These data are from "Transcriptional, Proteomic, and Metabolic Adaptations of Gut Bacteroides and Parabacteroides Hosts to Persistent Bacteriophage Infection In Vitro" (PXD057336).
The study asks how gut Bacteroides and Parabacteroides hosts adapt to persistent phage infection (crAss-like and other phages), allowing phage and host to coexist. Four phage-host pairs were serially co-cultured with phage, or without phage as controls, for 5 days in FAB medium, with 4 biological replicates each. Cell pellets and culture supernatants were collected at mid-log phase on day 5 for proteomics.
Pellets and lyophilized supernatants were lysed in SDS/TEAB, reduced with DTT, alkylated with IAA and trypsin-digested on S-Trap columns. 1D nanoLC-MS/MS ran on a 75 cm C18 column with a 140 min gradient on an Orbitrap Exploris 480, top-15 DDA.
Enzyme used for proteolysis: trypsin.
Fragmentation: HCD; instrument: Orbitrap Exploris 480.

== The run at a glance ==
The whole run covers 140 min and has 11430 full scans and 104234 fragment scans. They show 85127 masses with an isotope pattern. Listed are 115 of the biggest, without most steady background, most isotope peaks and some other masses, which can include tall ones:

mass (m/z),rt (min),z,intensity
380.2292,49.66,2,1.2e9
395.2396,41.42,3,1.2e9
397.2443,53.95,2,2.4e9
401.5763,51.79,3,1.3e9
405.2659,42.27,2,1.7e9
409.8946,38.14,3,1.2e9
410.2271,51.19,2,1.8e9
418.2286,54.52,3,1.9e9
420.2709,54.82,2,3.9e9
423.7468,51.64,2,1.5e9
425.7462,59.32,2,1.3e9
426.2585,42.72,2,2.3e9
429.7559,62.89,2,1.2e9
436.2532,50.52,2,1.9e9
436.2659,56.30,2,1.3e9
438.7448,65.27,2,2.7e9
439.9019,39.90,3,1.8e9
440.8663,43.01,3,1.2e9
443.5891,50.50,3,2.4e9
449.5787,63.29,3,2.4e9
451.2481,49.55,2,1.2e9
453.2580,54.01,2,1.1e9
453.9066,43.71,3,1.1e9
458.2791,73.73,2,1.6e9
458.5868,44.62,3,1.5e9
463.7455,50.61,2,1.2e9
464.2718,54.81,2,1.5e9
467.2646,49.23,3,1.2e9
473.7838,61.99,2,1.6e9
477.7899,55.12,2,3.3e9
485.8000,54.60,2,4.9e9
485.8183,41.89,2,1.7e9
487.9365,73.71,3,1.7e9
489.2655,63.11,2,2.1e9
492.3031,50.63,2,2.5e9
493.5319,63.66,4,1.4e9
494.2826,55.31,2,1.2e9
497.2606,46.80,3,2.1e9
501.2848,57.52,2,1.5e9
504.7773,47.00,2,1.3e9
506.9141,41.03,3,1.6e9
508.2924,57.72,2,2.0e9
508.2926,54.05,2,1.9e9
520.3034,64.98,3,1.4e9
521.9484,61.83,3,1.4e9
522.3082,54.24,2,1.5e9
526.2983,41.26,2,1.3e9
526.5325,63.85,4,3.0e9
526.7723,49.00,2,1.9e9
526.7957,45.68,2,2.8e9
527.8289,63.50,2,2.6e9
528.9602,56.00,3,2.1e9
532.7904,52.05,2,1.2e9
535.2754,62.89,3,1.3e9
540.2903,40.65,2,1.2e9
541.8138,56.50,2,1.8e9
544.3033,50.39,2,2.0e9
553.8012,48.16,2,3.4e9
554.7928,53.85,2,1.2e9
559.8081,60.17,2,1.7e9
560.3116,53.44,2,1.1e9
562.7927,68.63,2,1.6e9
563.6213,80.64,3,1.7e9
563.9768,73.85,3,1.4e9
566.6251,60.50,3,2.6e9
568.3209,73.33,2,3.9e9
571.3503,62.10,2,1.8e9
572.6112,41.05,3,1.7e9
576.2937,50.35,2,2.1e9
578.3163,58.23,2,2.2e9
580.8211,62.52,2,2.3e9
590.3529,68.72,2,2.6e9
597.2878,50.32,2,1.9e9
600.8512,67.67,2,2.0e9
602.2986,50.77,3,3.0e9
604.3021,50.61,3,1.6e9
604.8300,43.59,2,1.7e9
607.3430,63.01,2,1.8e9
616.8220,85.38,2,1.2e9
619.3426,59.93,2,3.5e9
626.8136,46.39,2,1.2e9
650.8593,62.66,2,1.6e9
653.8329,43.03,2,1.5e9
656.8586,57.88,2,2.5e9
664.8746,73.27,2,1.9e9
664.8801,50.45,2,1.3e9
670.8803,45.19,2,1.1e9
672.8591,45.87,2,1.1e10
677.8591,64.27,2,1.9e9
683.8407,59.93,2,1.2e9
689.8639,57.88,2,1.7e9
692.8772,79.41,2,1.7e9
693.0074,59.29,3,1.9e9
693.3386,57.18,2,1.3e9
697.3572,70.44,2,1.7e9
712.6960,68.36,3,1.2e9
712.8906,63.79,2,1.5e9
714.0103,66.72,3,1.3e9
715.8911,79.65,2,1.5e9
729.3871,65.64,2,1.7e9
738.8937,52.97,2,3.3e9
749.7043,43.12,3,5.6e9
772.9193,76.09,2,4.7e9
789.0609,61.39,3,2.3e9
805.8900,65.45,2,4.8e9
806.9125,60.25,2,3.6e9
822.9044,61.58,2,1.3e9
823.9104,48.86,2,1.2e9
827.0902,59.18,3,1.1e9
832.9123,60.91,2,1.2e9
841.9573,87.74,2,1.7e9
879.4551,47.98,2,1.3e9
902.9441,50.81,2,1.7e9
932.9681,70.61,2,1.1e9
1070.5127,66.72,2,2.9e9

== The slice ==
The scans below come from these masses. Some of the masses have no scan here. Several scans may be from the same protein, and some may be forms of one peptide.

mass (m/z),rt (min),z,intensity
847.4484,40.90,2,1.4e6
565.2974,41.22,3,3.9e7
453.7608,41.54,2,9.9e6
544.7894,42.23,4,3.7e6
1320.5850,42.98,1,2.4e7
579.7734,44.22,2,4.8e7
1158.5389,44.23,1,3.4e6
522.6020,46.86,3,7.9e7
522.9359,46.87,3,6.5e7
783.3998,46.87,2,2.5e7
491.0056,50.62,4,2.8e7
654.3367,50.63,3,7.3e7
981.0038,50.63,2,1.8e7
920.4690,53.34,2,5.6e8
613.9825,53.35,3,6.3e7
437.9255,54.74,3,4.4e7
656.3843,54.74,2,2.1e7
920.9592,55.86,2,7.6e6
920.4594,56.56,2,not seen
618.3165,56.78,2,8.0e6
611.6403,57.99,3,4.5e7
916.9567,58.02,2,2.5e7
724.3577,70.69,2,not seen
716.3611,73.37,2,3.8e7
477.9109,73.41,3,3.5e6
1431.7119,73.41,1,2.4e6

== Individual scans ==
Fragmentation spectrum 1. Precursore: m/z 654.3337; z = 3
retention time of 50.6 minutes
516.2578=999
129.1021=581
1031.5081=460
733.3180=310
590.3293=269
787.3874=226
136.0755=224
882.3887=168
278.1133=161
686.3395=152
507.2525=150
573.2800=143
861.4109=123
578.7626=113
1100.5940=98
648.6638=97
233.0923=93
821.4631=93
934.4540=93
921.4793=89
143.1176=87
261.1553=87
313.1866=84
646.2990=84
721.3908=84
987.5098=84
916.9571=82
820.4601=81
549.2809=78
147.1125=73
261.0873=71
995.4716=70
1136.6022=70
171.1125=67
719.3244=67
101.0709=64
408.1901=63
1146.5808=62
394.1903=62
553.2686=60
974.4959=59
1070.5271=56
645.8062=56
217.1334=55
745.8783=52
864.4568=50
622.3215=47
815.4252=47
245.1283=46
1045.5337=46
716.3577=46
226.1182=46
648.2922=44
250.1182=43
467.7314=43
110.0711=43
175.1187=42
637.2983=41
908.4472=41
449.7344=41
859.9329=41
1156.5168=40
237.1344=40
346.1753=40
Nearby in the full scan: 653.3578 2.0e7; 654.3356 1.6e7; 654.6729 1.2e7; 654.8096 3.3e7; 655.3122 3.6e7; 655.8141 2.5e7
Candidate: KNDLTGSVTAIKPDEMNK, probability 90%
Marked peaks: 147.11 y1; 261.16 y2; 733.32 y6; 861.41 y7; 974.50 y8; 1045.53 y9; 1146.58 y10; 745.88 y14(2+); 859.93 y16(2+); 916.96 y17(2+); 716.36 b7; 815.43 b8; 987.51 b10; 1100.59 b11; 129.10 y1-H2O; 908.45 y17-NH3(2+); 226.12 b2-NH3; 449.73 b9-H2O(2+); 648.66 precursor-NH3(3+)
Likely also present: YNPFTHTIC(cam)R, 2+, precursor 654.81. Ions: 175.12 y1; 278.11 b2; 549.28 y4; 686.34 y5; 787.39 y6; 934.45 y7; 1031.51 y8

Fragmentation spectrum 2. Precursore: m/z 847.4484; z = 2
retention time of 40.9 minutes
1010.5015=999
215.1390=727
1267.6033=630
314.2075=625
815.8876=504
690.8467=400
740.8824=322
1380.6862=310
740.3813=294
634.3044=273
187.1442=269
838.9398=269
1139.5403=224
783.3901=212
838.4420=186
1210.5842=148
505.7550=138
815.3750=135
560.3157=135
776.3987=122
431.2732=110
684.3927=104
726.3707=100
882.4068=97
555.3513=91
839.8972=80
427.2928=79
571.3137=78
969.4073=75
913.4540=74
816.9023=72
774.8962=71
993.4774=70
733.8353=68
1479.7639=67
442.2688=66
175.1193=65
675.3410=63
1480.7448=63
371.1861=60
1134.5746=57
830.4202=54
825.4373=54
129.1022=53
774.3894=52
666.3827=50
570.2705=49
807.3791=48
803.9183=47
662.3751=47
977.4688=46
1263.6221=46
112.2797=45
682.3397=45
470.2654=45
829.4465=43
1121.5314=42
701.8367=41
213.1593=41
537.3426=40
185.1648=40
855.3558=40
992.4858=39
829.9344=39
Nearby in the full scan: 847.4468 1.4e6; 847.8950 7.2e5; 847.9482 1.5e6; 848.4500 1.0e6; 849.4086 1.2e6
Candidate: TLVIGAEPHTDEQRK, probability 99%
Marked peaks: 431.27 y3; 560.32 y4; 675.34 y5; 913.45 y7; 1010.50 y8; 505.76 y8(2+); 1139.54 y9; 570.27 y9(2+); 1210.58 y10; 1267.60 y11; 634.30 y11(2+); 1380.69 y12; 690.85 y12(2+); 1479.76 y13; 740.38 y13(2+); 215.14 b2; 314.21 b3; 427.29 b4; 555.35 b6; 684.39 b7; 1134.57 b11; 1263.62 b12; 774.39 b14(2+); 129.10 y1-H2O; 992.49 y8-H2O; 993.48 y8-NH3; 1121.53 y9-H2O; 682.34 y12-NH3(2+); 537.34 b6-H2O; 666.38 b7-H2O; 187.14 a2; 838.44 precursor-H2O(2+); 838.94 precursor-NH3(2+); 185.16 internal LV-CO; 213.16 internal LV; 740.88 y13(2+) iso1; 774.90 b14(2+) iso1

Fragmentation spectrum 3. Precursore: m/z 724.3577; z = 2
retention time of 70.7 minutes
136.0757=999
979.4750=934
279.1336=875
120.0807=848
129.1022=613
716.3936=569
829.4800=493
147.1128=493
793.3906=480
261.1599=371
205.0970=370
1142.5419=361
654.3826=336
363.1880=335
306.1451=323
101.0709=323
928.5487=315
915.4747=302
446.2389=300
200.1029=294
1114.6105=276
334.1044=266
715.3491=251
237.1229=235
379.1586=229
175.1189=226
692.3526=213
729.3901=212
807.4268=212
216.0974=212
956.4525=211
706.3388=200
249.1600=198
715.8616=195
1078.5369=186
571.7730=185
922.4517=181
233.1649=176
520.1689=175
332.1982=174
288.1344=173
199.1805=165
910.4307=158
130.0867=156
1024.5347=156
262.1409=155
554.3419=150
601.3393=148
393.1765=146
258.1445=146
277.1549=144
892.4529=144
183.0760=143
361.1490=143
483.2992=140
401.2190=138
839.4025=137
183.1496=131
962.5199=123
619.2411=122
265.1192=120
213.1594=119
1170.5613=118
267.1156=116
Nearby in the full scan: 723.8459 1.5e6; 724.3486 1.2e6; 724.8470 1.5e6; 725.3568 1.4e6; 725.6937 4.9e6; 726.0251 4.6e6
Candidate: DAM(ox)GEVIGANVVEK, probability 90%
Marked peaks: 147.11 y1; 716.39 y7; 829.48 y8; 928.55 y9; 1114.61 y11; 334.10 b3; 520.17 b5; 619.24 b6; 129.10 y1-H2O; 130.09 y1-NH3; 258.14 y2-H2O; 910.43 b10-CH4SO; 715.35 precursor-H2O(2+)

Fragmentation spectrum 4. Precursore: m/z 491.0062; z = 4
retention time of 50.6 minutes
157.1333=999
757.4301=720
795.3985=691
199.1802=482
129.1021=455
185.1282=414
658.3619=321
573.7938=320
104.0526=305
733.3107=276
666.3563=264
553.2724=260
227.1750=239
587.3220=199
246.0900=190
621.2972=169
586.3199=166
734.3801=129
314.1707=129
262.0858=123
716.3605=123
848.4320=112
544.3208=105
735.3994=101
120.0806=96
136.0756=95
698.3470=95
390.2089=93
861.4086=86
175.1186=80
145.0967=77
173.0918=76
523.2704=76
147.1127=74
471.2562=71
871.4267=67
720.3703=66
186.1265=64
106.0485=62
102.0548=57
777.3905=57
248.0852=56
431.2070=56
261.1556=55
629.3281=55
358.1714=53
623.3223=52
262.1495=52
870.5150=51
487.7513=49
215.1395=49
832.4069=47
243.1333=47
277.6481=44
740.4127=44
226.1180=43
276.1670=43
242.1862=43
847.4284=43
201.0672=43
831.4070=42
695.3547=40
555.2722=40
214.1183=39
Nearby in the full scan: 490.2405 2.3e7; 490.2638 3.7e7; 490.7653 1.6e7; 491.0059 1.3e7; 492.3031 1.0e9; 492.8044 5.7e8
Same neutral mass as scan 1, at another charge and at about the same time. The peaks in common include scan 1's b7, y1, y2, y6 and y7.
Candidate: KNDLTGSVTAIKPDEMNK, probability 99%
Marked peaks: 147.11 y1; 261.16 y2; 733.31 y6; 861.41 y7; 431.21 y7(2+); 487.75 y8(2+); 523.27 y9(2+); 573.79 y10(2+); 623.32 y11(2+); 695.35 y13(2+); 358.17 b3; 471.26 b4; 629.33 b6; 716.36 b7; 129.10 y1-H2O; 226.12 b2-NH3; 555.27 b5-NH3; 277.65 b5-H2O(2+); 698.35 b7-H2O; 102.05 imm. E; 104.05 imm. M
Likely also present: AIELYNTR, 2+, precursor 490.26. Ions: 175.12 y1; 185.13 b2; 276.17 y2; 314.17 b3; 390.21 y3; 553.27 y4; 666.36 y5; 795.40 y6

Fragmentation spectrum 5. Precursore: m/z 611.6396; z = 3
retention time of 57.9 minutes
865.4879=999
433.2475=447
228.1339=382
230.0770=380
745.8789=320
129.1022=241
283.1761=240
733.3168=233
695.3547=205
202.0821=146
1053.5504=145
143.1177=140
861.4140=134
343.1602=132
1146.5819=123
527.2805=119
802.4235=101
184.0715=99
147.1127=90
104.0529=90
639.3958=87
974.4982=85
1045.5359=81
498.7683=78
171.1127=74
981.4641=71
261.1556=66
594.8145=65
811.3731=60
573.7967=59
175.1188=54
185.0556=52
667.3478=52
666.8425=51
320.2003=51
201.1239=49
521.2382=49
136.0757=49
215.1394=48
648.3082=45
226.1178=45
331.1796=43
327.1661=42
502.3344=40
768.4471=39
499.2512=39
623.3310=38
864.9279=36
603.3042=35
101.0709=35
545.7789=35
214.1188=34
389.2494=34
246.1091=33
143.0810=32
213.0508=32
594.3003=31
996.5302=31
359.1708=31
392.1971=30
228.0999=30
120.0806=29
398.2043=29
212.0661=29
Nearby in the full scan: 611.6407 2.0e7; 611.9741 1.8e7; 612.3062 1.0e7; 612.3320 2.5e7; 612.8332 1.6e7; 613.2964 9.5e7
Compared with scan 1, this peptide measures about 128.08 Da lighter. Shared peaks include scan 1's y1, y2, y6, y7, y8, y9, y10 and y14(2+).
Candidate: NDLTGSVTAIKPDEMNK, probability 99%
Marked peaks: 147.11 y1; 261.16 y2; 392.20 y3; 521.24 y4; 733.32 y6; 861.41 y7; 974.50 y8; 1045.54 y9; 1146.58 y10; 573.80 y10(2+); 623.33 y11(2+); 666.84 y12(2+); 695.35 y13(2+); 745.88 y14(2+); 802.42 y15(2+); 230.08 b2; 343.16 b3; 129.10 y1-H2O; 212.07 b2-H2O; 213.05 b2-NH3; 202.08 a2; 228.10 internal TGS-H2O; 246.11 internal TGS; 104.05 imm. M; 667.35 y12(2+) iso1
Likely also present: GLGMPEHLITR, 2+, precursor 612.33. Ions: 171.11 b2; 175.12 y1; 228.13 b3; 389.25 y3; 502.33 y4; 639.40 y5; 865.49 y7; 996.53 y8; 1053.55 y9

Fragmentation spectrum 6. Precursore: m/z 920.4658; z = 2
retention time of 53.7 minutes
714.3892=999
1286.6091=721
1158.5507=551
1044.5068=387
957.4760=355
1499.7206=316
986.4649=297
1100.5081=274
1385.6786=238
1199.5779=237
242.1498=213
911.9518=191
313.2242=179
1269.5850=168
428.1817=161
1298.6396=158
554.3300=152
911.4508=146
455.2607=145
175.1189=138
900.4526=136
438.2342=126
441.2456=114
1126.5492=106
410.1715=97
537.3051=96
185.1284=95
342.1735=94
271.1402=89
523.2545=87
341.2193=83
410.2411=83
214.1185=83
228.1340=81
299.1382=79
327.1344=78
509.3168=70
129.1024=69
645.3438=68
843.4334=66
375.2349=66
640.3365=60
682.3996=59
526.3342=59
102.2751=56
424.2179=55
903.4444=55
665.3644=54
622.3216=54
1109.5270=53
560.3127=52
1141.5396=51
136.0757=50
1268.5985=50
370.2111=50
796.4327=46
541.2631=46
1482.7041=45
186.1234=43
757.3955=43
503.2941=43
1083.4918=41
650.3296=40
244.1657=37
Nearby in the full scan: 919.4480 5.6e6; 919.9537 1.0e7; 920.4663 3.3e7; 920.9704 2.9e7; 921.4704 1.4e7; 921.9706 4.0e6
Candidate: IAGVNVQNSGGEPGGGASIR, probability 99%
Marked peaks: 175.12 y1; 375.23 y3; 503.29 y5; 560.31 y6; 714.39 y8; 843.43 y9; 900.45 y10; 957.48 y11; 1044.51 y12; 1158.55 y13; 1286.61 y14; 1385.68 y15; 1499.72 y16; 185.13 b2; 242.15 b3; 341.22 b4; 455.26 b5; 554.33 b6; 796.43 b8; 1126.55 b12; 1268.60 y14-H2O; 1269.59 y14-NH3; 1482.70 y16-NH3; 438.23 b5-NH3; 537.31 b6-NH3; 665.36 b7-NH3; 1109.53 b12-NH3; 313.22 a4; 526.33 a6; 911.95 precursor-NH3(2+); 186.12 internal VN-CO; 214.12 internal VN; 228.13 internal VQ; 271.14 internal GVN; 370.21 internal GVNV; 441.25 internal VNVQ

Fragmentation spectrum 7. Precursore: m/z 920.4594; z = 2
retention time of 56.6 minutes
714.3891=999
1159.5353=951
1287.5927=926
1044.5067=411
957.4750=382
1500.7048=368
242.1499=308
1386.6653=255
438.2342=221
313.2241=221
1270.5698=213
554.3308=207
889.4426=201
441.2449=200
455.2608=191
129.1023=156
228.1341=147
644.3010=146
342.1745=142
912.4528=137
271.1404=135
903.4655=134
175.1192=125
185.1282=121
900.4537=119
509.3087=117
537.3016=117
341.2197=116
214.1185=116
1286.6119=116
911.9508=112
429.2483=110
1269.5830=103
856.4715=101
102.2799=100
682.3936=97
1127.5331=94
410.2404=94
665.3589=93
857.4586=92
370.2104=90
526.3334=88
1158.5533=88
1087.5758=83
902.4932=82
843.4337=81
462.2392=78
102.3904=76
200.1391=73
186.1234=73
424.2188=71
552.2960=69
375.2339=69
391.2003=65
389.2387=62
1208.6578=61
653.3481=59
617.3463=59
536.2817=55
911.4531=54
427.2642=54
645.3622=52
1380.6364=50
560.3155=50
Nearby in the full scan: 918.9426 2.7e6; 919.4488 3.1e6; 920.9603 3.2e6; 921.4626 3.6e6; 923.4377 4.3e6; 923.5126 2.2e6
Same precursor as scan 6, but 3 min later. Shared peaks include that scan's y6, y8, y9, y10, y11, y12, y13 and y14.
Candidate: IAGVNVQNSGGEPGGGASIR, probability 90%
Marked peaks: 175.12 y1; 375.23 y3; 560.32 y6; 714.39 y8; 843.43 y9; 900.45 y10; 957.48 y11; 1044.51 y12; 1158.55 y13; 1286.61 y14; 185.13 b2; 242.15 b3; 341.22 b4; 455.26 b5; 554.33 b6; 682.39 b7; 429.25 y4-NH3; 1269.58 y14-NH3; 438.23 b5-NH3; 537.30 b6-NH3; 665.36 b7-NH3; 313.22 a4; 427.26 a5; 526.33 a6; 911.95 precursor-NH3(2+); 186.12 internal VN-CO; 200.14 internal VQ-CO; 214.12 internal VN; 228.13 internal VQ; 271.14 internal GVN; 342.17 internal NVQ; 370.21 internal GVNV; 441.24 internal VNVQ; 912.45 precursor-NH3(2+) iso1

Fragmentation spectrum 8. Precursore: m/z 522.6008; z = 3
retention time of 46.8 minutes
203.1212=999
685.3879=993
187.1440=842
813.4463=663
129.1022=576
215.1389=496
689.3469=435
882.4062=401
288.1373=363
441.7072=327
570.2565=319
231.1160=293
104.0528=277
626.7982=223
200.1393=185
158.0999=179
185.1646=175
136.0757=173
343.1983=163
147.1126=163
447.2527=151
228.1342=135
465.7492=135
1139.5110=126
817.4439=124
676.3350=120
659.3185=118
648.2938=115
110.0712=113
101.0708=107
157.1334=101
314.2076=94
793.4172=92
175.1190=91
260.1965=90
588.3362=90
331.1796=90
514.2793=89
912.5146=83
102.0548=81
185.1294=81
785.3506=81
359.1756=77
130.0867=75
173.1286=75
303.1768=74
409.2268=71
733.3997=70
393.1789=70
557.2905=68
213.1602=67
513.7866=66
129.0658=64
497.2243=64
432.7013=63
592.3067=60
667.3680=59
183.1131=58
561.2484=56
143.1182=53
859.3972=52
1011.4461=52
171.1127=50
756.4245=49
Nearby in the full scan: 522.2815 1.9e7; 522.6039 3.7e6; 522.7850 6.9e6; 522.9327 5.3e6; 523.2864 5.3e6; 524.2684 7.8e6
Compared with scan 2, the neutral mass is about 128.10 Da lighter. Recurring here: that scan's b2 and b3. Shifted by that mass, divided by the ion's charge: that scan's y3 to 303.18 (y2 here), y7 to 785.35 (y6 here), y8 to 882.41 (y7 here), y8(2+) to 441.71 (y7(2+) here), y9 to 1011.45 (y8 here).
Candidate: TLVIGAEPHTDEQR, probability 99%
Marked peaks: 175.12 y1; 303.18 y2; 648.29 y5; 785.35 y6; 393.18 y6(2+); 882.41 y7; 441.71 y7(2+); 1011.45 y8; 1139.51 y10; 570.26 y10(2+); 626.80 y11(2+); 676.34 y12(2+); 215.14 b2; 314.21 b3; 432.70 y7-H2O(2+); 497.22 y8-H2O(2+); 561.25 y10-H2O(2+); 187.14 a2; 101.07 imm. Q; 102.05 imm. E; 110.07 imm. H

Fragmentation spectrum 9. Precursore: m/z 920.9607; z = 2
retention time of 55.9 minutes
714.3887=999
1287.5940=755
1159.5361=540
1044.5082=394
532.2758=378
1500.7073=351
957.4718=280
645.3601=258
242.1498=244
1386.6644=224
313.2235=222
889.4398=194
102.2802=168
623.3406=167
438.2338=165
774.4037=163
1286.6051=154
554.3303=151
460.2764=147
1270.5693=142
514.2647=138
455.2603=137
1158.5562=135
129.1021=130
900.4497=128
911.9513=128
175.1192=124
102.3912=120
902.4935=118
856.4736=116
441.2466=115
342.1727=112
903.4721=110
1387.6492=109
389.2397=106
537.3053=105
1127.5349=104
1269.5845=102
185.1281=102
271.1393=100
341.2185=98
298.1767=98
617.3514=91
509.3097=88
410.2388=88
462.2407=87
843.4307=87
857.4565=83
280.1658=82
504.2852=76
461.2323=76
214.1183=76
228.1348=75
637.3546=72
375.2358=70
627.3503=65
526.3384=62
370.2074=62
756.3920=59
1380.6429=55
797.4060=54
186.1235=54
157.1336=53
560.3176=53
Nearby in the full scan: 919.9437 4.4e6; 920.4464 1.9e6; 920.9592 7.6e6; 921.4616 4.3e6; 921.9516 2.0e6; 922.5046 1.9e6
Against scan 6, this peptide measures about 0.99 Da heavier. Recurring here: that scan's y1, y3, y6, y8, y9, y10, y11 and y12. Shifted by that mass: that scan's b12 to 1127.53, y13 to 1159.54, y14 to 1287.59, y15 to 1386.66, y16 to 1500.71.
Candidate: IAGVNVQN(deam)SGGEPGGGASIR, probability 98%
Marked peaks: 175.12 y1; 375.24 y3; 560.32 y6; 714.39 y8; 843.43 y9; 900.45 y10; 957.47 y11; 1044.51 y12; 1159.54 y13; 1287.59 y14; 1386.66 y15; 1500.71 y16; 185.13 b2; 242.15 b3; 341.22 b4; 455.26 b5; 554.33 b6; 1127.53 b12; 1269.58 y14-H2O; 1270.57 y14-NH3; 438.23 b5-NH3; 537.31 b6-NH3; 157.13 a2; 313.22 a4; 526.34 a6; 911.95 precursor-H2O(2+); 186.12 internal VN-CO; 214.12 internal VN; 228.13 internal VQ; 271.14 internal GVN; 370.21 internal GVNV; 441.25 internal VNVQ

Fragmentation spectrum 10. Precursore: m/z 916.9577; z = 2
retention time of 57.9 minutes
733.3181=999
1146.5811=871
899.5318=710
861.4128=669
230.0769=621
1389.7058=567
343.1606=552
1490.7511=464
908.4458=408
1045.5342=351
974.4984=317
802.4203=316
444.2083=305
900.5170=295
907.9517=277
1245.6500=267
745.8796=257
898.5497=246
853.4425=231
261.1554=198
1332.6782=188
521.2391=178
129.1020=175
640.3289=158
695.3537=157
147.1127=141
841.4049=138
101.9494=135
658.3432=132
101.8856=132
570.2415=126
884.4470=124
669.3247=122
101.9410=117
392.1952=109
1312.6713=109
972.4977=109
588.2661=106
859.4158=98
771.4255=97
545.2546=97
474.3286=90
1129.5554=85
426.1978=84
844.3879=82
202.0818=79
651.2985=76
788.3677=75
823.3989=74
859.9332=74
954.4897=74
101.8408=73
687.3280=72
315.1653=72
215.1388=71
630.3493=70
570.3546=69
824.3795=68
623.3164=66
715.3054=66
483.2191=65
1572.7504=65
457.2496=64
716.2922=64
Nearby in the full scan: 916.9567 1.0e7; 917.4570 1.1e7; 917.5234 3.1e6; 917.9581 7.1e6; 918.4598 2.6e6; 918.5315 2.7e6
Same neutral mass as scan 5, in a different charge state and at about the same time. Recurring here: scan 5's y6, y7, y8, y9, y10, y13(2+), y14(2+) and y15(2+).
Candidate: NDLTGSVTAIKPDEMNK, probability 99%
Marked peaks: 147.11 y1; 261.16 y2; 392.20 y3; 521.24 y4; 733.32 y6; 861.41 y7; 974.50 y8; 1045.53 y9; 1146.58 y10; 1245.65 y11; 1332.68 y12; 1389.71 y13; 695.35 y13(2+); 1490.75 y14; 745.88 y14(2+); 802.42 y15(2+); 859.93 y16(2+); 230.08 b2; 343.16 b3; 444.21 b4; 588.27 b6; 687.33 b7; 859.42 b9; 972.50 b10; 1312.67 b13; 1572.75 b15; 129.10 y1-H2O; 715.31 y6-H2O; 716.29 y6-NH3; 844.39 y7-NH3; 1129.56 y10-NH3; 426.20 b4-H2O; 483.22 b5-H2O; 669.32 b7-H2O; 841.40 b9-H2O; 954.49 b10-H2O; 202.08 a2; 315.17 a3; 907.95 precursor-H2O(2+); 908.45 precursor-NH3(2+); 215.14 internal LT

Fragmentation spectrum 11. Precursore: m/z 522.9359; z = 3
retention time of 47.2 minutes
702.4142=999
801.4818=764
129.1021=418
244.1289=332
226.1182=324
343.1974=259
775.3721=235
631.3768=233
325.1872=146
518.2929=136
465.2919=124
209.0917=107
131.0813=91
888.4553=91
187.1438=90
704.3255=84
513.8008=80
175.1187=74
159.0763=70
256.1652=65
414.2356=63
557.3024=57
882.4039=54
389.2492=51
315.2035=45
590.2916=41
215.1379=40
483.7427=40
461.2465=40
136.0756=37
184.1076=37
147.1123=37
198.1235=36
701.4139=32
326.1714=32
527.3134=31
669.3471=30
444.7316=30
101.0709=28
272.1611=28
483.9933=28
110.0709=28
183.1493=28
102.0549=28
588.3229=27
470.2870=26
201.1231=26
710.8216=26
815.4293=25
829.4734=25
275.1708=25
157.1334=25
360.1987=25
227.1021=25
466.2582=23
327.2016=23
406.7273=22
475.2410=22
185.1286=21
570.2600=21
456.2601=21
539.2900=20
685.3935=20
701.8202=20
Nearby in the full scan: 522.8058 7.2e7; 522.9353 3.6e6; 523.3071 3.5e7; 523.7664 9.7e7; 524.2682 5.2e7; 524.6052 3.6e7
Candidate: TLVIGAEPHTDEQR picked at isotope +1, probability 30%
Marked peaks: 175.12 y1; 882.40 y7; 570.26 y10(2+); 215.14 b2; 187.14 a2; 101.07 imm. Q; 102.05 imm. E; 110.07 imm. H

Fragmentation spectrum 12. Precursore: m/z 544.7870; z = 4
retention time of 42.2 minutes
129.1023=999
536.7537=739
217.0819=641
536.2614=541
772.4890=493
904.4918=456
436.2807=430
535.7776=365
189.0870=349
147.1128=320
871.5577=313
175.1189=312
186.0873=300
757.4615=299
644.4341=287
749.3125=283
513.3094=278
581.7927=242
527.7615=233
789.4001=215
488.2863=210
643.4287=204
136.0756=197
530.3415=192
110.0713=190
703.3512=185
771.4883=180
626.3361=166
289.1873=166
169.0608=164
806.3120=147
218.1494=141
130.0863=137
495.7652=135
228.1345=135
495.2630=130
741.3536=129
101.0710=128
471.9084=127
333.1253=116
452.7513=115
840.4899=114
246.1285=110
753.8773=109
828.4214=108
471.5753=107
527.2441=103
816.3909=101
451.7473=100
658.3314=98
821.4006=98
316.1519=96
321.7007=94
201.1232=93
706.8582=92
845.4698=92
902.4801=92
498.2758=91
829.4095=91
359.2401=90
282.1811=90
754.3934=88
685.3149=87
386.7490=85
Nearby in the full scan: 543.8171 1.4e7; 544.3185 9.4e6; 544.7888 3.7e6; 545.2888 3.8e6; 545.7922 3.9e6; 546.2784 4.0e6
Candidate: AKKNDLTGSVTAIKPDEM(ox)NK, probability 90%
Marked peaks: 147.11 y1; 749.31 y6; 581.79 y10(2+); 703.35 y13(2+); 753.88 y14(2+); 129.10 y1-H2O; 130.09 y1-NH3; 685.31 y6-CH4SO
Likely also present: SEVQLNIKR, 2+, precursor 543.82. Ions: 175.12 y1; 217.08 b2; 316.15 b3; 530.34 y4; 643.43 y5; 771.49 y6

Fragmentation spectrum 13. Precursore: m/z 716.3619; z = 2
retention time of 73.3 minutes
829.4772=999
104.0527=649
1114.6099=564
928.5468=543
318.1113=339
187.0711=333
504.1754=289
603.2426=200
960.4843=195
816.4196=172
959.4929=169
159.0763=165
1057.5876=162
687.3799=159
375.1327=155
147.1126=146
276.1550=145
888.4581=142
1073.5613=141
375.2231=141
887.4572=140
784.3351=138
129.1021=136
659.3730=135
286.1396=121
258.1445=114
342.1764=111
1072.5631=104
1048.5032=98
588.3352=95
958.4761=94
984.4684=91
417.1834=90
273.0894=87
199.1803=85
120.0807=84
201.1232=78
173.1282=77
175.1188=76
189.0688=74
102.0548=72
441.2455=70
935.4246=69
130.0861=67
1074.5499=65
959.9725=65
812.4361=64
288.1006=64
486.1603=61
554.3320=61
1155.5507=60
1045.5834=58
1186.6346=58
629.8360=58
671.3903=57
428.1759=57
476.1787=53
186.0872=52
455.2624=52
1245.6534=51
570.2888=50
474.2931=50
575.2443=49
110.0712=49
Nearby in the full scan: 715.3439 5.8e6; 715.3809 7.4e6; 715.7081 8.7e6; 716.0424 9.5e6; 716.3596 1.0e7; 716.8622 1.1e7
Relative to scan 3, the neutral mass is about 15.99 Da lighter. The peaks in common include that scan's y1, y8, y9 and y11. Shifted by that mass: that scan's b3 to 318.11, b5 to 504.18, b6 to 603.24.
Candidate: DAMGEVIGANVVEK, probability 99%
Marked peaks: 147.11 y1; 276.16 y2; 375.22 y3; 474.29 y4; 588.34 y5; 659.37 y6; 829.48 y8; 928.55 y9; 1057.59 y10; 1114.61 y11; 1245.65 y12; 187.07 b2; 318.11 b3; 375.13 b4; 504.18 b5; 603.24 b6; 129.10 y1-H2O; 130.09 y1-NH3; 258.14 y2-H2O; 486.16 b5-H2O; 159.08 a2; 476.18 a5; 186.09 internal AN; 189.07 internal MG; 286.14 internal GEV; 342.18 internal GANV; 102.05 imm. E; 104.05 imm. M
Likely also present: LLNERGEFLNAAEGNEVLR, 3+, precursor 715.38. Ions: 175.12 y1; 687.38 y6; 816.42 y7; 887.46 y8; 959.49 b8

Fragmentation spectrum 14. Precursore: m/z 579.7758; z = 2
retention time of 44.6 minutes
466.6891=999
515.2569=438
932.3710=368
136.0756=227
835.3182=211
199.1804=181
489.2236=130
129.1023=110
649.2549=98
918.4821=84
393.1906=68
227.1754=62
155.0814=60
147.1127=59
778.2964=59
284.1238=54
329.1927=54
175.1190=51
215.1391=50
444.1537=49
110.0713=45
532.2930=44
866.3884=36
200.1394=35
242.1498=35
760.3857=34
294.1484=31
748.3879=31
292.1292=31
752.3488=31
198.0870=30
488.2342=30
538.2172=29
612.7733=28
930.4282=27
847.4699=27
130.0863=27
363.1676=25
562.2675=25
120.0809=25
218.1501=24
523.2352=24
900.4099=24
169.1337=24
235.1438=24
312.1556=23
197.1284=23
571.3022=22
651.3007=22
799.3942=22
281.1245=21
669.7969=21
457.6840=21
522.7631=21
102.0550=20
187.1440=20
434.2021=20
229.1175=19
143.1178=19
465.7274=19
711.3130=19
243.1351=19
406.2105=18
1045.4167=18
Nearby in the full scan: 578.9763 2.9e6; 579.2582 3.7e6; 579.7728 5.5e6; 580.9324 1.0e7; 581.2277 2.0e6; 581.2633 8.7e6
Candidate: ILPGEC(cam)PC(cam)GR, probability 98%
Marked peaks: 175.12 y1; 489.22 y4; 649.25 y5; 778.30 y6; 835.32 y7; 932.37 y8; 466.69 y8(2+); 523.24 y9(2+); 227.18 b2; 457.68 y8-H2O(2+); 199.18 a2; 155.08 internal PG; 284.12 internal PGE; 444.15 internal PGEC(cam); 102.06 imm. E

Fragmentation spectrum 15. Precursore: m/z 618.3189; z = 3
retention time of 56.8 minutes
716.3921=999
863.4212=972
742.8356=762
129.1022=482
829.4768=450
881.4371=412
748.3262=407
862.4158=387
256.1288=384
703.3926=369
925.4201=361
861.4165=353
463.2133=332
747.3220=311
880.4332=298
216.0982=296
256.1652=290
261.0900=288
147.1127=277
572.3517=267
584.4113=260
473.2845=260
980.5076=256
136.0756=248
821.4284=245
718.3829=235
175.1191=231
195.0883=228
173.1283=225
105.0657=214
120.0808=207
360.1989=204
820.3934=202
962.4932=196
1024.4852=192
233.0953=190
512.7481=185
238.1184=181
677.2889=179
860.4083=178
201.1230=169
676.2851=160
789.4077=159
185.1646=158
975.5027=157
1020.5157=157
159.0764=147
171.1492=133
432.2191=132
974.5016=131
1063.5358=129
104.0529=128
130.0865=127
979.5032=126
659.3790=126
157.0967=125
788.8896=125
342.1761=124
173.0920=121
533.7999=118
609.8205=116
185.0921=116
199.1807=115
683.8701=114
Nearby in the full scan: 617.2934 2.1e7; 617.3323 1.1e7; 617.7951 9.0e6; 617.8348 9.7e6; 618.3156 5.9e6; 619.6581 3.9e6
Compared with scan 13, this peptide measures about 421.23 Da heavier. The peaks in common include scan 13's y1 and y8. Shifted by that mass: that scan's b5 to 925.42 (b9 here), b6 to 1024.49 (b10 here).
Candidate: GHVKDAMGEVIGANVVEK, probability 90%
Marked peaks: 147.11 y1; 716.39 y7; 829.48 y8; 195.09 b2; 925.42 b9; 463.21 b9(2+); 1024.49 b10; 512.75 b10(2+); 789.41 b16(2+); 129.10 y1-H2O; 130.09 y1-NH3; 821.43 y16-NH3(2+); 342.18 internal GANV; 104.05 imm. M
Likely also present: ATTVC(cam)MVIANR, 2+, precursor 618.32. Ions: 173.09 b2; 175.12 y1; 360.20 y3; 473.28 y4; 572.35 y5; 703.39 y6; 863.42 y7; 962.49 y8; 1063.54 y9

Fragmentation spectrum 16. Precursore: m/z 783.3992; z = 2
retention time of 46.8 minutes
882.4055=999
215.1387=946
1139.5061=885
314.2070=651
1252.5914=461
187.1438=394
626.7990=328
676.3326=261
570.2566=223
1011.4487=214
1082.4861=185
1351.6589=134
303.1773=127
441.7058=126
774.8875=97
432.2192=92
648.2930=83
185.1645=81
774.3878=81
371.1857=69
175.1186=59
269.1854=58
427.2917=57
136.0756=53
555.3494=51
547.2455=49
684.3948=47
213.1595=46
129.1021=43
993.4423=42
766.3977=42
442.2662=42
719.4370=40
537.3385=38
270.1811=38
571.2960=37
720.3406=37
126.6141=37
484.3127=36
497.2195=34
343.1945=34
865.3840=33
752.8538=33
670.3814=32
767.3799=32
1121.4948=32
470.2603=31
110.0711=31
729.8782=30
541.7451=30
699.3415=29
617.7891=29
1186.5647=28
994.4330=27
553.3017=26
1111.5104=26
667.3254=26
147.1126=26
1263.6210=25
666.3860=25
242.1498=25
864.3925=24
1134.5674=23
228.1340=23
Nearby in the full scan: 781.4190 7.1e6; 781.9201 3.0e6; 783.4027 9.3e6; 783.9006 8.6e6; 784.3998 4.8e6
The same neutral mass as scan 8, in a different charge state and at about the same time. The peaks in common include that scan's y5, y7, y7(2+), y8, y10, y10(2+), y11(2+) and y12(2+).
Candidate: TLVIGAEPHTDEQR, probability 99%
Marked peaks: 175.12 y1; 303.18 y2; 432.22 y3; 547.25 y4; 648.29 y5; 882.41 y7; 441.71 y7(2+); 1011.45 y8; 1082.49 y9; 541.75 y9(2+); 1139.51 y10; 570.26 y10(2+); 1252.59 y11; 626.80 y11(2+); 1351.66 y12; 676.33 y12(2+); 215.14 b2; 314.21 b3; 427.29 b4; 484.31 b5; 555.35 b6; 684.39 b7; 1134.57 b11; 1263.62 b12; 864.39 y7-H2O; 865.38 y7-NH3; 993.44 y8-H2O; 497.22 y8-H2O(2+); 1121.49 y10-H2O; 617.79 y11-H2O(2+); 667.33 y12-H2O(2+); 537.34 b6-H2O; 666.39 b7-H2O; 187.14 a2; 774.39 precursor-H2O(2+); 774.89 precursor-NH3(2+); 185.16 internal LV-CO; 213.16 internal LV; 242.15 internal IGA; 270.18 internal VIG; 110.07 imm. H

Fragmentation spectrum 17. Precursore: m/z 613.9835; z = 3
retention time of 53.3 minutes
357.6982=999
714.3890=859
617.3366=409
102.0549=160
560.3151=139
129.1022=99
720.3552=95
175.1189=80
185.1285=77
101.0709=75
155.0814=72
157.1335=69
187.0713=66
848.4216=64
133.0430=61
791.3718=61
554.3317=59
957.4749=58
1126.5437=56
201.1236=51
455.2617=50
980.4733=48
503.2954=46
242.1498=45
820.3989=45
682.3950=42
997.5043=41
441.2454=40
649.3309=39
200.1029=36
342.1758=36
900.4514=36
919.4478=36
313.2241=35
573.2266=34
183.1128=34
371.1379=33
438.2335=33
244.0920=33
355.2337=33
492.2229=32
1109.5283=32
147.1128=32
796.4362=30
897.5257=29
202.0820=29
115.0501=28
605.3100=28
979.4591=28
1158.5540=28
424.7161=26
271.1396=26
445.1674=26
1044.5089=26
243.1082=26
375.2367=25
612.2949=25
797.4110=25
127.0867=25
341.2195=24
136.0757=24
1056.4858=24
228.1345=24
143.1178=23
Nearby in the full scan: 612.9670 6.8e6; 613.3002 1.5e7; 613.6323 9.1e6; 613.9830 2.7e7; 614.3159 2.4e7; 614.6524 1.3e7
Same neutral mass as scan 6, at another charge and at about the same time. Recurring here: scan 6's y3, y5, y6, y8, y10, y11, y12 and y13.
Candidate: IAGVNVQNSGGEPGGGASIR, probability 99%
Marked peaks: 175.12 y1; 375.24 y3; 503.30 y5; 560.32 y6; 617.34 y7; 714.39 y8; 357.70 y8(2+); 900.45 y10; 957.47 y11; 1044.51 y12; 1158.55 y13; 185.13 b2; 242.15 b3; 341.22 b4; 455.26 b5; 554.33 b6; 682.40 b7; 796.44 b8; 997.50 b11; 1126.54 b12; 438.23 b5-NH3; 980.47 b11-NH3; 1109.53 b12-NH3; 157.13 a2; 313.22 a4; 115.05 internal GG; 127.09 internal PG-CO; 155.08 internal PG; 183.11 internal SI-H2O; 187.07 internal GE; 201.12 internal SI; 202.08 internal NS; 228.13 internal VQ; 243.11 internal QN; 244.09 internal GGE; 271.14 internal GVN; 342.18 internal NVQ; 441.25 internal VNVQ; 101.07 imm. Q; 102.05 imm. E
Likely also present: YRSELAQAQADLANC(cam)K, 3+, precursor 613.30. Ions: 147.11 y1; 492.22 y4; 605.31 y5; 649.33 b5; 791.37 y7; 848.42 b7

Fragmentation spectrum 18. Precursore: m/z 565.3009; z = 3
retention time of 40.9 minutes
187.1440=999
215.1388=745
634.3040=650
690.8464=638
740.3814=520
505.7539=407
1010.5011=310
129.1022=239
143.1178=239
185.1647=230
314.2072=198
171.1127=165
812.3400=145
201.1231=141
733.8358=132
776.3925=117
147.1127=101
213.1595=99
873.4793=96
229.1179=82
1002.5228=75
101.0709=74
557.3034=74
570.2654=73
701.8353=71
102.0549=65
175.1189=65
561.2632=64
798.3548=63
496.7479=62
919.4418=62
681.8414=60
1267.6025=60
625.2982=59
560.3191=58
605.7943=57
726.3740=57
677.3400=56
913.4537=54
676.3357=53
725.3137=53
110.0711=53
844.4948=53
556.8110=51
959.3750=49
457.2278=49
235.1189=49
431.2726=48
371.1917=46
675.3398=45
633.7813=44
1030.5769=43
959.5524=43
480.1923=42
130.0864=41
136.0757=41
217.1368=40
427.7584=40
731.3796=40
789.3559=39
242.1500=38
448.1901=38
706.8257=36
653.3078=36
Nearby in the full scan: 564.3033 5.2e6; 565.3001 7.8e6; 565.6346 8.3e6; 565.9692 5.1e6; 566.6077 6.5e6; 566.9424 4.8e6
Same neutral mass as scan 2, at another charge and at about the same time. The peaks in common include that scan's y5, y7, y8, y8(2+), y11, y11(2+), y12(2+) and y13(2+).
Candidate: TLVIGAEPHTDEQRK, probability 99%
Marked peaks: 147.11 y1; 431.27 y3; 560.32 y4; 675.34 y5; 776.39 y6; 913.45 y7; 457.23 y7(2+); 1010.50 y8; 505.75 y8(2+); 605.79 y10(2+); 1267.60 y11; 634.30 y11(2+); 690.85 y12(2+); 740.38 y13(2+); 215.14 b2; 314.21 b3; 129.10 y1-H2O; 130.09 y1-NH3; 496.75 y8-H2O(2+); 625.30 y11-H2O(2+); 681.84 y12-H2O(2+); 731.38 y13-H2O(2+); 187.14 a2; 143.12 internal IG-CO; 171.11 internal IG; 185.16 internal LV-CO; 213.16 internal LV; 235.12 internal PH; 242.15 internal IGA; 371.19 internal IGAE; 101.07 imm. Q; 102.05 imm. E; 110.07 imm. H

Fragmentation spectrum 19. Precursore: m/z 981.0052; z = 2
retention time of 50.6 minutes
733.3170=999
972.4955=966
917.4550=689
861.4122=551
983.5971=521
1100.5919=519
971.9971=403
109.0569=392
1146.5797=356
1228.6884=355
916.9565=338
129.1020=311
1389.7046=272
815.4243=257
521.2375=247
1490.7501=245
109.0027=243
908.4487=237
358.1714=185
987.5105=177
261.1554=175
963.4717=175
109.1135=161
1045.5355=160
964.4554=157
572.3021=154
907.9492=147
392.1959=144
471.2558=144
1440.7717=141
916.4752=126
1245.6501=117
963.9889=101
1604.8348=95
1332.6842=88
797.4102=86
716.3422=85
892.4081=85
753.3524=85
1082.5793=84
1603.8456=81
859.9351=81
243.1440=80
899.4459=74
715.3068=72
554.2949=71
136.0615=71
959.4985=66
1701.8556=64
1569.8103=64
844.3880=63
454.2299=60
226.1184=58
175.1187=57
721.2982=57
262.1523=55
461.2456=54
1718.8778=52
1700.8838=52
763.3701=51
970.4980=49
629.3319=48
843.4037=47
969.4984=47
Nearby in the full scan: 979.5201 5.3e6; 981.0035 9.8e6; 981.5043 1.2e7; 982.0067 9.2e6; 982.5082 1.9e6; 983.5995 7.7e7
The same neutral mass as scan 4, in a different charge state and at about the same time. Recurring here: that scan's b3, b4, y2, y6 and y7.
Candidate: KNDLTGSVTAIKPDEMNK, probability 99%
Marked peaks: 261.16 y2; 392.20 y3; 521.24 y4; 733.32 y6; 861.41 y7; 1045.54 y9; 1146.58 y10; 1245.65 y11; 1332.68 y12; 1389.70 y13; 1490.75 y14; 1603.85 y15; 859.94 y16(2+); 916.96 y17(2+); 243.14 b2; 358.17 b3; 471.26 b4; 572.30 b5; 815.42 b8; 916.48 b9; 987.51 b10; 1100.59 b11; 1228.69 b12; 1440.77 b14; 1569.81 b15; 907.95 b17(2+); 129.10 y1-H2O; 715.31 y6-H2O; 843.40 y7-H2O; 844.39 y7-NH3; 908.45 y17-NH3(2+); 226.12 b2-NH3; 454.23 b4-NH3; 554.29 b5-H2O; 797.41 b8-H2O; 899.45 b9-NH3; 969.50 b10-H2O; 1082.58 b11-H2O; 972.00 precursor-H2O(2+); 972.50 precursor-NH3(2+); 917.46 y17(2+) iso1; 970.50 b10-H2O iso1

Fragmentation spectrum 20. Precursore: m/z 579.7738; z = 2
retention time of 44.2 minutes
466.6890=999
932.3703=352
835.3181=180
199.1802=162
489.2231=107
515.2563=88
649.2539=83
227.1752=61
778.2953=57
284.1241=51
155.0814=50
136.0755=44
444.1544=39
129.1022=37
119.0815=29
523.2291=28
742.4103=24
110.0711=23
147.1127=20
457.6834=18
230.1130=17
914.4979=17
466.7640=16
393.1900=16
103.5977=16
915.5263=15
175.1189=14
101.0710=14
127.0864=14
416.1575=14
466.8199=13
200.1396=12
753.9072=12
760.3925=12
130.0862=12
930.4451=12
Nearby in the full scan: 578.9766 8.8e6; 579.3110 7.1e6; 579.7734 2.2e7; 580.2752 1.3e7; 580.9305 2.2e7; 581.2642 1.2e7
The same precursor as scan 14 and at about the same time. The peaks in common include that scan's y1, y4, y5, y6, y7, y8, y8(2+) and y9(2+).
Candidate: ILPGEC(cam)PC(cam)GR, probability 99%
Marked peaks: 175.12 y1; 489.22 y4; 649.25 y5; 778.30 y6; 835.32 y7; 932.37 y8; 466.69 y8(2+); 523.23 y9(2+); 227.18 b2; 457.68 y8-H2O(2+); 199.18 a2; 127.09 internal PG-CO; 155.08 internal PG; 284.12 internal PGE; 444.15 internal PGEC(cam)

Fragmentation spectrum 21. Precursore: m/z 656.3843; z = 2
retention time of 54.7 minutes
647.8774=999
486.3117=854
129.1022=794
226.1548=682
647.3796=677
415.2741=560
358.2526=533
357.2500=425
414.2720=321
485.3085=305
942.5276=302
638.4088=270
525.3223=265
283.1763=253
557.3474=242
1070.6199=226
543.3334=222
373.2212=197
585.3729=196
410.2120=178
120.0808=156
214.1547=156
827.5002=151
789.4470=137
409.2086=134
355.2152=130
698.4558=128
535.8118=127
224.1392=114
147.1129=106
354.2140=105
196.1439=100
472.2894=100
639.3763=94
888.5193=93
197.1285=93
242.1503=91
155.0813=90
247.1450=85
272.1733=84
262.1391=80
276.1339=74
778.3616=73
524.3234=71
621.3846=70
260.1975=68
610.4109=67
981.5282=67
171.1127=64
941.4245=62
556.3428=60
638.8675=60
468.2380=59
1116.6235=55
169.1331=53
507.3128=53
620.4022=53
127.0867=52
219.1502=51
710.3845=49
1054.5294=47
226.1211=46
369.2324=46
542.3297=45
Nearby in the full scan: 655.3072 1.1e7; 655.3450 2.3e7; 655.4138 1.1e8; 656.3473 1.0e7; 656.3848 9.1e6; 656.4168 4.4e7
Candidate: QLKDEILVTPR, probability 99%
Marked peaks: 272.17 y2; 373.22 y3; 472.29 y4; 585.37 y5; 698.46 y6; 827.50 y7; 942.53 y8; 1070.62 y9; 535.81 y9(2+); 242.15 b2; 224.14 b2-H2O; 214.15 a2; 647.38 precursor-H2O(2+); 647.88 precursor-NH3(2+)
Likely also present: LKDTPTPVEVVTANDIKK, 3+, precursor 656.71. Ions: 147.11 y1; 789.45 y7; 888.52 y8; 981.53 b9; 1116.62 y10

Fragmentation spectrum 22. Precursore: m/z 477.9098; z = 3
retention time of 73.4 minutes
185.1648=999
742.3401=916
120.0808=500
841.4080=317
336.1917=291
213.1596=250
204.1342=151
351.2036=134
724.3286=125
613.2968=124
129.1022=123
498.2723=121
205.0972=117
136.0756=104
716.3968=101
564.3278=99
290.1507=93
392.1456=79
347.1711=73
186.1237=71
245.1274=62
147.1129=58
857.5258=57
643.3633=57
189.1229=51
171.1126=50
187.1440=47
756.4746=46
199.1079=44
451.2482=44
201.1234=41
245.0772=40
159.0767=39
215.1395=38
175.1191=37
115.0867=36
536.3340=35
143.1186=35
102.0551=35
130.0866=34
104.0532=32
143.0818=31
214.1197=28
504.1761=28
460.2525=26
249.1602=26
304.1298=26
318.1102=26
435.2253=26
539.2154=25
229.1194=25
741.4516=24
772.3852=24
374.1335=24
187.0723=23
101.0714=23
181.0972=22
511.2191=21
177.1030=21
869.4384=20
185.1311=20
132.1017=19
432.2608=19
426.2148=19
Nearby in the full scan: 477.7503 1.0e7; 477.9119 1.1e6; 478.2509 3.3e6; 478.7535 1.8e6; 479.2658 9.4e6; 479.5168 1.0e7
The same neutral mass as scan 13, in a different charge state and at about the same time. Shared peaks include that scan's b2, b3, b5 and y1.
Candidate: DAMGEVIGANVVEK, probability 90%
Marked peaks: 147.11 y1; 716.40 y7; 187.07 b2; 318.11 b3; 504.18 b5; 129.10 y1-H2O; 130.09 y1-NH3; 159.08 a2; 102.06 imm. E; 104.05 imm. M
Likely also present: LVEDFFGK, 2+, precursor 477.75. Ions: 204.13 y2; 213.16 b2; 351.20 y3; 498.27 y4; 613.30 y5; 742.34 y6; 841.41 y7

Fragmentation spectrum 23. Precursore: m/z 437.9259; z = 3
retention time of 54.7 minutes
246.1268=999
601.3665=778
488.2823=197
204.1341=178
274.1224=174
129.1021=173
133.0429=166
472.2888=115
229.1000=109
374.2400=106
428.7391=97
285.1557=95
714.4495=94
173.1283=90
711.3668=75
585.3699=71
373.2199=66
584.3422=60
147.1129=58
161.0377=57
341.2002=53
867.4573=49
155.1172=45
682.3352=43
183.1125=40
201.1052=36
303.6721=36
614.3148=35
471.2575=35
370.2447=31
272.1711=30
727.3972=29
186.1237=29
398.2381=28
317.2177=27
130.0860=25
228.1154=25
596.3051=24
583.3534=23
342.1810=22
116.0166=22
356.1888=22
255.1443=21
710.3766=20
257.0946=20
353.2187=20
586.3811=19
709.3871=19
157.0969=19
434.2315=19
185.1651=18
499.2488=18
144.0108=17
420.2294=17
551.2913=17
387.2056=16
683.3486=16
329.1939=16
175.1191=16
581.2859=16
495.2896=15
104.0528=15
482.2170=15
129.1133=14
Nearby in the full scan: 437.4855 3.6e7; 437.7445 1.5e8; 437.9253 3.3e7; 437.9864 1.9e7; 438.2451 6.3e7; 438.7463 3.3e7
The same neutral mass as scan 21, at another charge and at about the same time. The peaks in common include scan 21's y2, y3, y4 and y5.
Candidate: QLKDEILVTPR, probability 90%
Marked peaks: 175.12 y1; 272.17 y2; 373.22 y3; 472.29 y4; 585.37 y5; 370.24 b3; 614.31 b5; 727.40 b6; 255.14 y2-NH3; 356.19 y3-NH3; 583.35 y10-H2O(2+); 353.22 b3-NH3; 596.31 b5-H2O; 709.39 b6-H2O; 710.38 b6-NH3; 129.11 imm. R
Likely also present: C(cam)ILNGLGK, 2+, precursor 437.74. Ions: 147.11 y1; 204.13 y2; 274.12 b2; 317.22 y3; 374.24 y4; 387.21 b3; 488.28 y5; 601.37 y6; 714.45 y7

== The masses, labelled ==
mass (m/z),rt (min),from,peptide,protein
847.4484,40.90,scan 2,TLVIGAEPHTDEQRK,Phenylacetate-coenzyme A ligase (A0AAQ0RTL8)
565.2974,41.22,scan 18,TLVIGAEPHTDEQRK,Phenylacetate-coenzyme A ligase (A0AAQ0RTL8)
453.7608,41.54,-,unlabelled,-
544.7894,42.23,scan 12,AKKNDLTGSVTAIKPDEM(ox)NK,SusC/RagA family TonB-linked outer membrane protein (A0A415NAB7)
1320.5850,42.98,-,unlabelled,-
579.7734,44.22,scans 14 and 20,ILPGEC(cam)PC(cam)GR,Phenylacetate-coenzyme A ligase (A0AAQ0RTL8)
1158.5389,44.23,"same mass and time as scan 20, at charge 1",ILPGEC(cam)PC(cam)GR,Phenylacetate-coenzyme A ligase (A0AAQ0RTL8)
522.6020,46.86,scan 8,TLVIGAEPHTDEQR,Phenylacetate-coenzyme A ligase (A0AAQ0RTL8)
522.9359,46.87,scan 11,TLVIGAEPHTDEQR picked at isotope +1 (only a guess),"Phenylacetate-coenzyme A ligase (A0AAQ0RTL8), if the peptide is right"
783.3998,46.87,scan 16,TLVIGAEPHTDEQR,Phenylacetate-coenzyme A ligase (A0AAQ0RTL8)
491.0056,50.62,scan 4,KNDLTGSVTAIKPDEMNK,SusC/RagA family TonB-linked outer membrane protein (A0A415NAB7)
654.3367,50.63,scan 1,KNDLTGSVTAIKPDEMNK,SusC/RagA family TonB-linked outer membrane protein (A0A415NAB7)
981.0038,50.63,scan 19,KNDLTGSVTAIKPDEMNK,SusC/RagA family TonB-linked outer membrane protein (A0A415NAB7)
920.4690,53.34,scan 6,IAGVNVQNSGGEPGGGASIR,SusC/RagA family TonB-linked outer membrane protein (A0A415NAB7)
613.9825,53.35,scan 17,IAGVNVQNSGGEPGGGASIR,SusC/RagA family TonB-linked outer membrane protein (A0A415NAB7)
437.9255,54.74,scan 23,QLKDEILVTPR,Phenylacetate-coenzyme A ligase (A0AAQ0RTL8)
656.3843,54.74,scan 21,QLKDEILVTPR,Phenylacetate-coenzyme A ligase (A0AAQ0RTL8)
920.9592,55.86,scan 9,IAGVNVQN(deam)SGGEPGGGASIR,SusC/RagA family TonB-linked outer membrane protein (A0A415NAB7)
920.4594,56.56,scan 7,IAGVNVQNSGGEPGGGASIR,SusC/RagA family TonB-linked outer membrane protein (A0A415NAB7)
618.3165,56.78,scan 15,GHVKDAMGEVIGANVVEK,SusC/RagA family TonB-linked outer membrane protein (A0A415NAB7)
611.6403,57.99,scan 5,NDLTGSVTAIKPDEMNK,SusC/RagA family TonB-linked outer membrane protein (A0A415NAB7)
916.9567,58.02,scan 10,NDLTGSVTAIKPDEMNK,SusC/RagA family TonB-linked outer membrane protein (A0A415NAB7)
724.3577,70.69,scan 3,DAM(ox)GEVIGANVVEK,SusC/RagA family TonB-linked outer membrane protein (A0A415NAB7)
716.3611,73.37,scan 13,DAMGEVIGANVVEK,SusC/RagA family TonB-linked outer membrane protein (A0A415NAB7)
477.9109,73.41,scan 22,DAMGEVIGANVVEK,SusC/RagA family TonB-linked outer membrane protein (A0A415NAB7)
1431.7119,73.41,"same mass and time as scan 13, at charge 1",DAMGEVIGANVVEK,SusC/RagA family TonB-linked outer membrane protein (A0A415NAB7)

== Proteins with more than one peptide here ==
- Scans 1, 3, 4, 5, 6, 7, 9, 10, 12, 13, 15, 17, 19 and 22: 6 peptides of SusC/RagA family TonB-linked outer membrane protein (DWX27_10575, A0A415NAB7, Bacteroides intestinalis). These scans cover residues 34-51, 116-135 and 149-168 of its 1031 residues.
- Scans 2, 8, 14, 16, 18, 20, 21 and 23: 4 peptides of Phenylacetate-coenzyme A ligase (DWX27_06600, A0AAQ0RTL8, Bacteroides intestinalis). These scans cover residues 209-223, 308-317 and 399-409 of its 435 residues. Scan 11 may belong here too.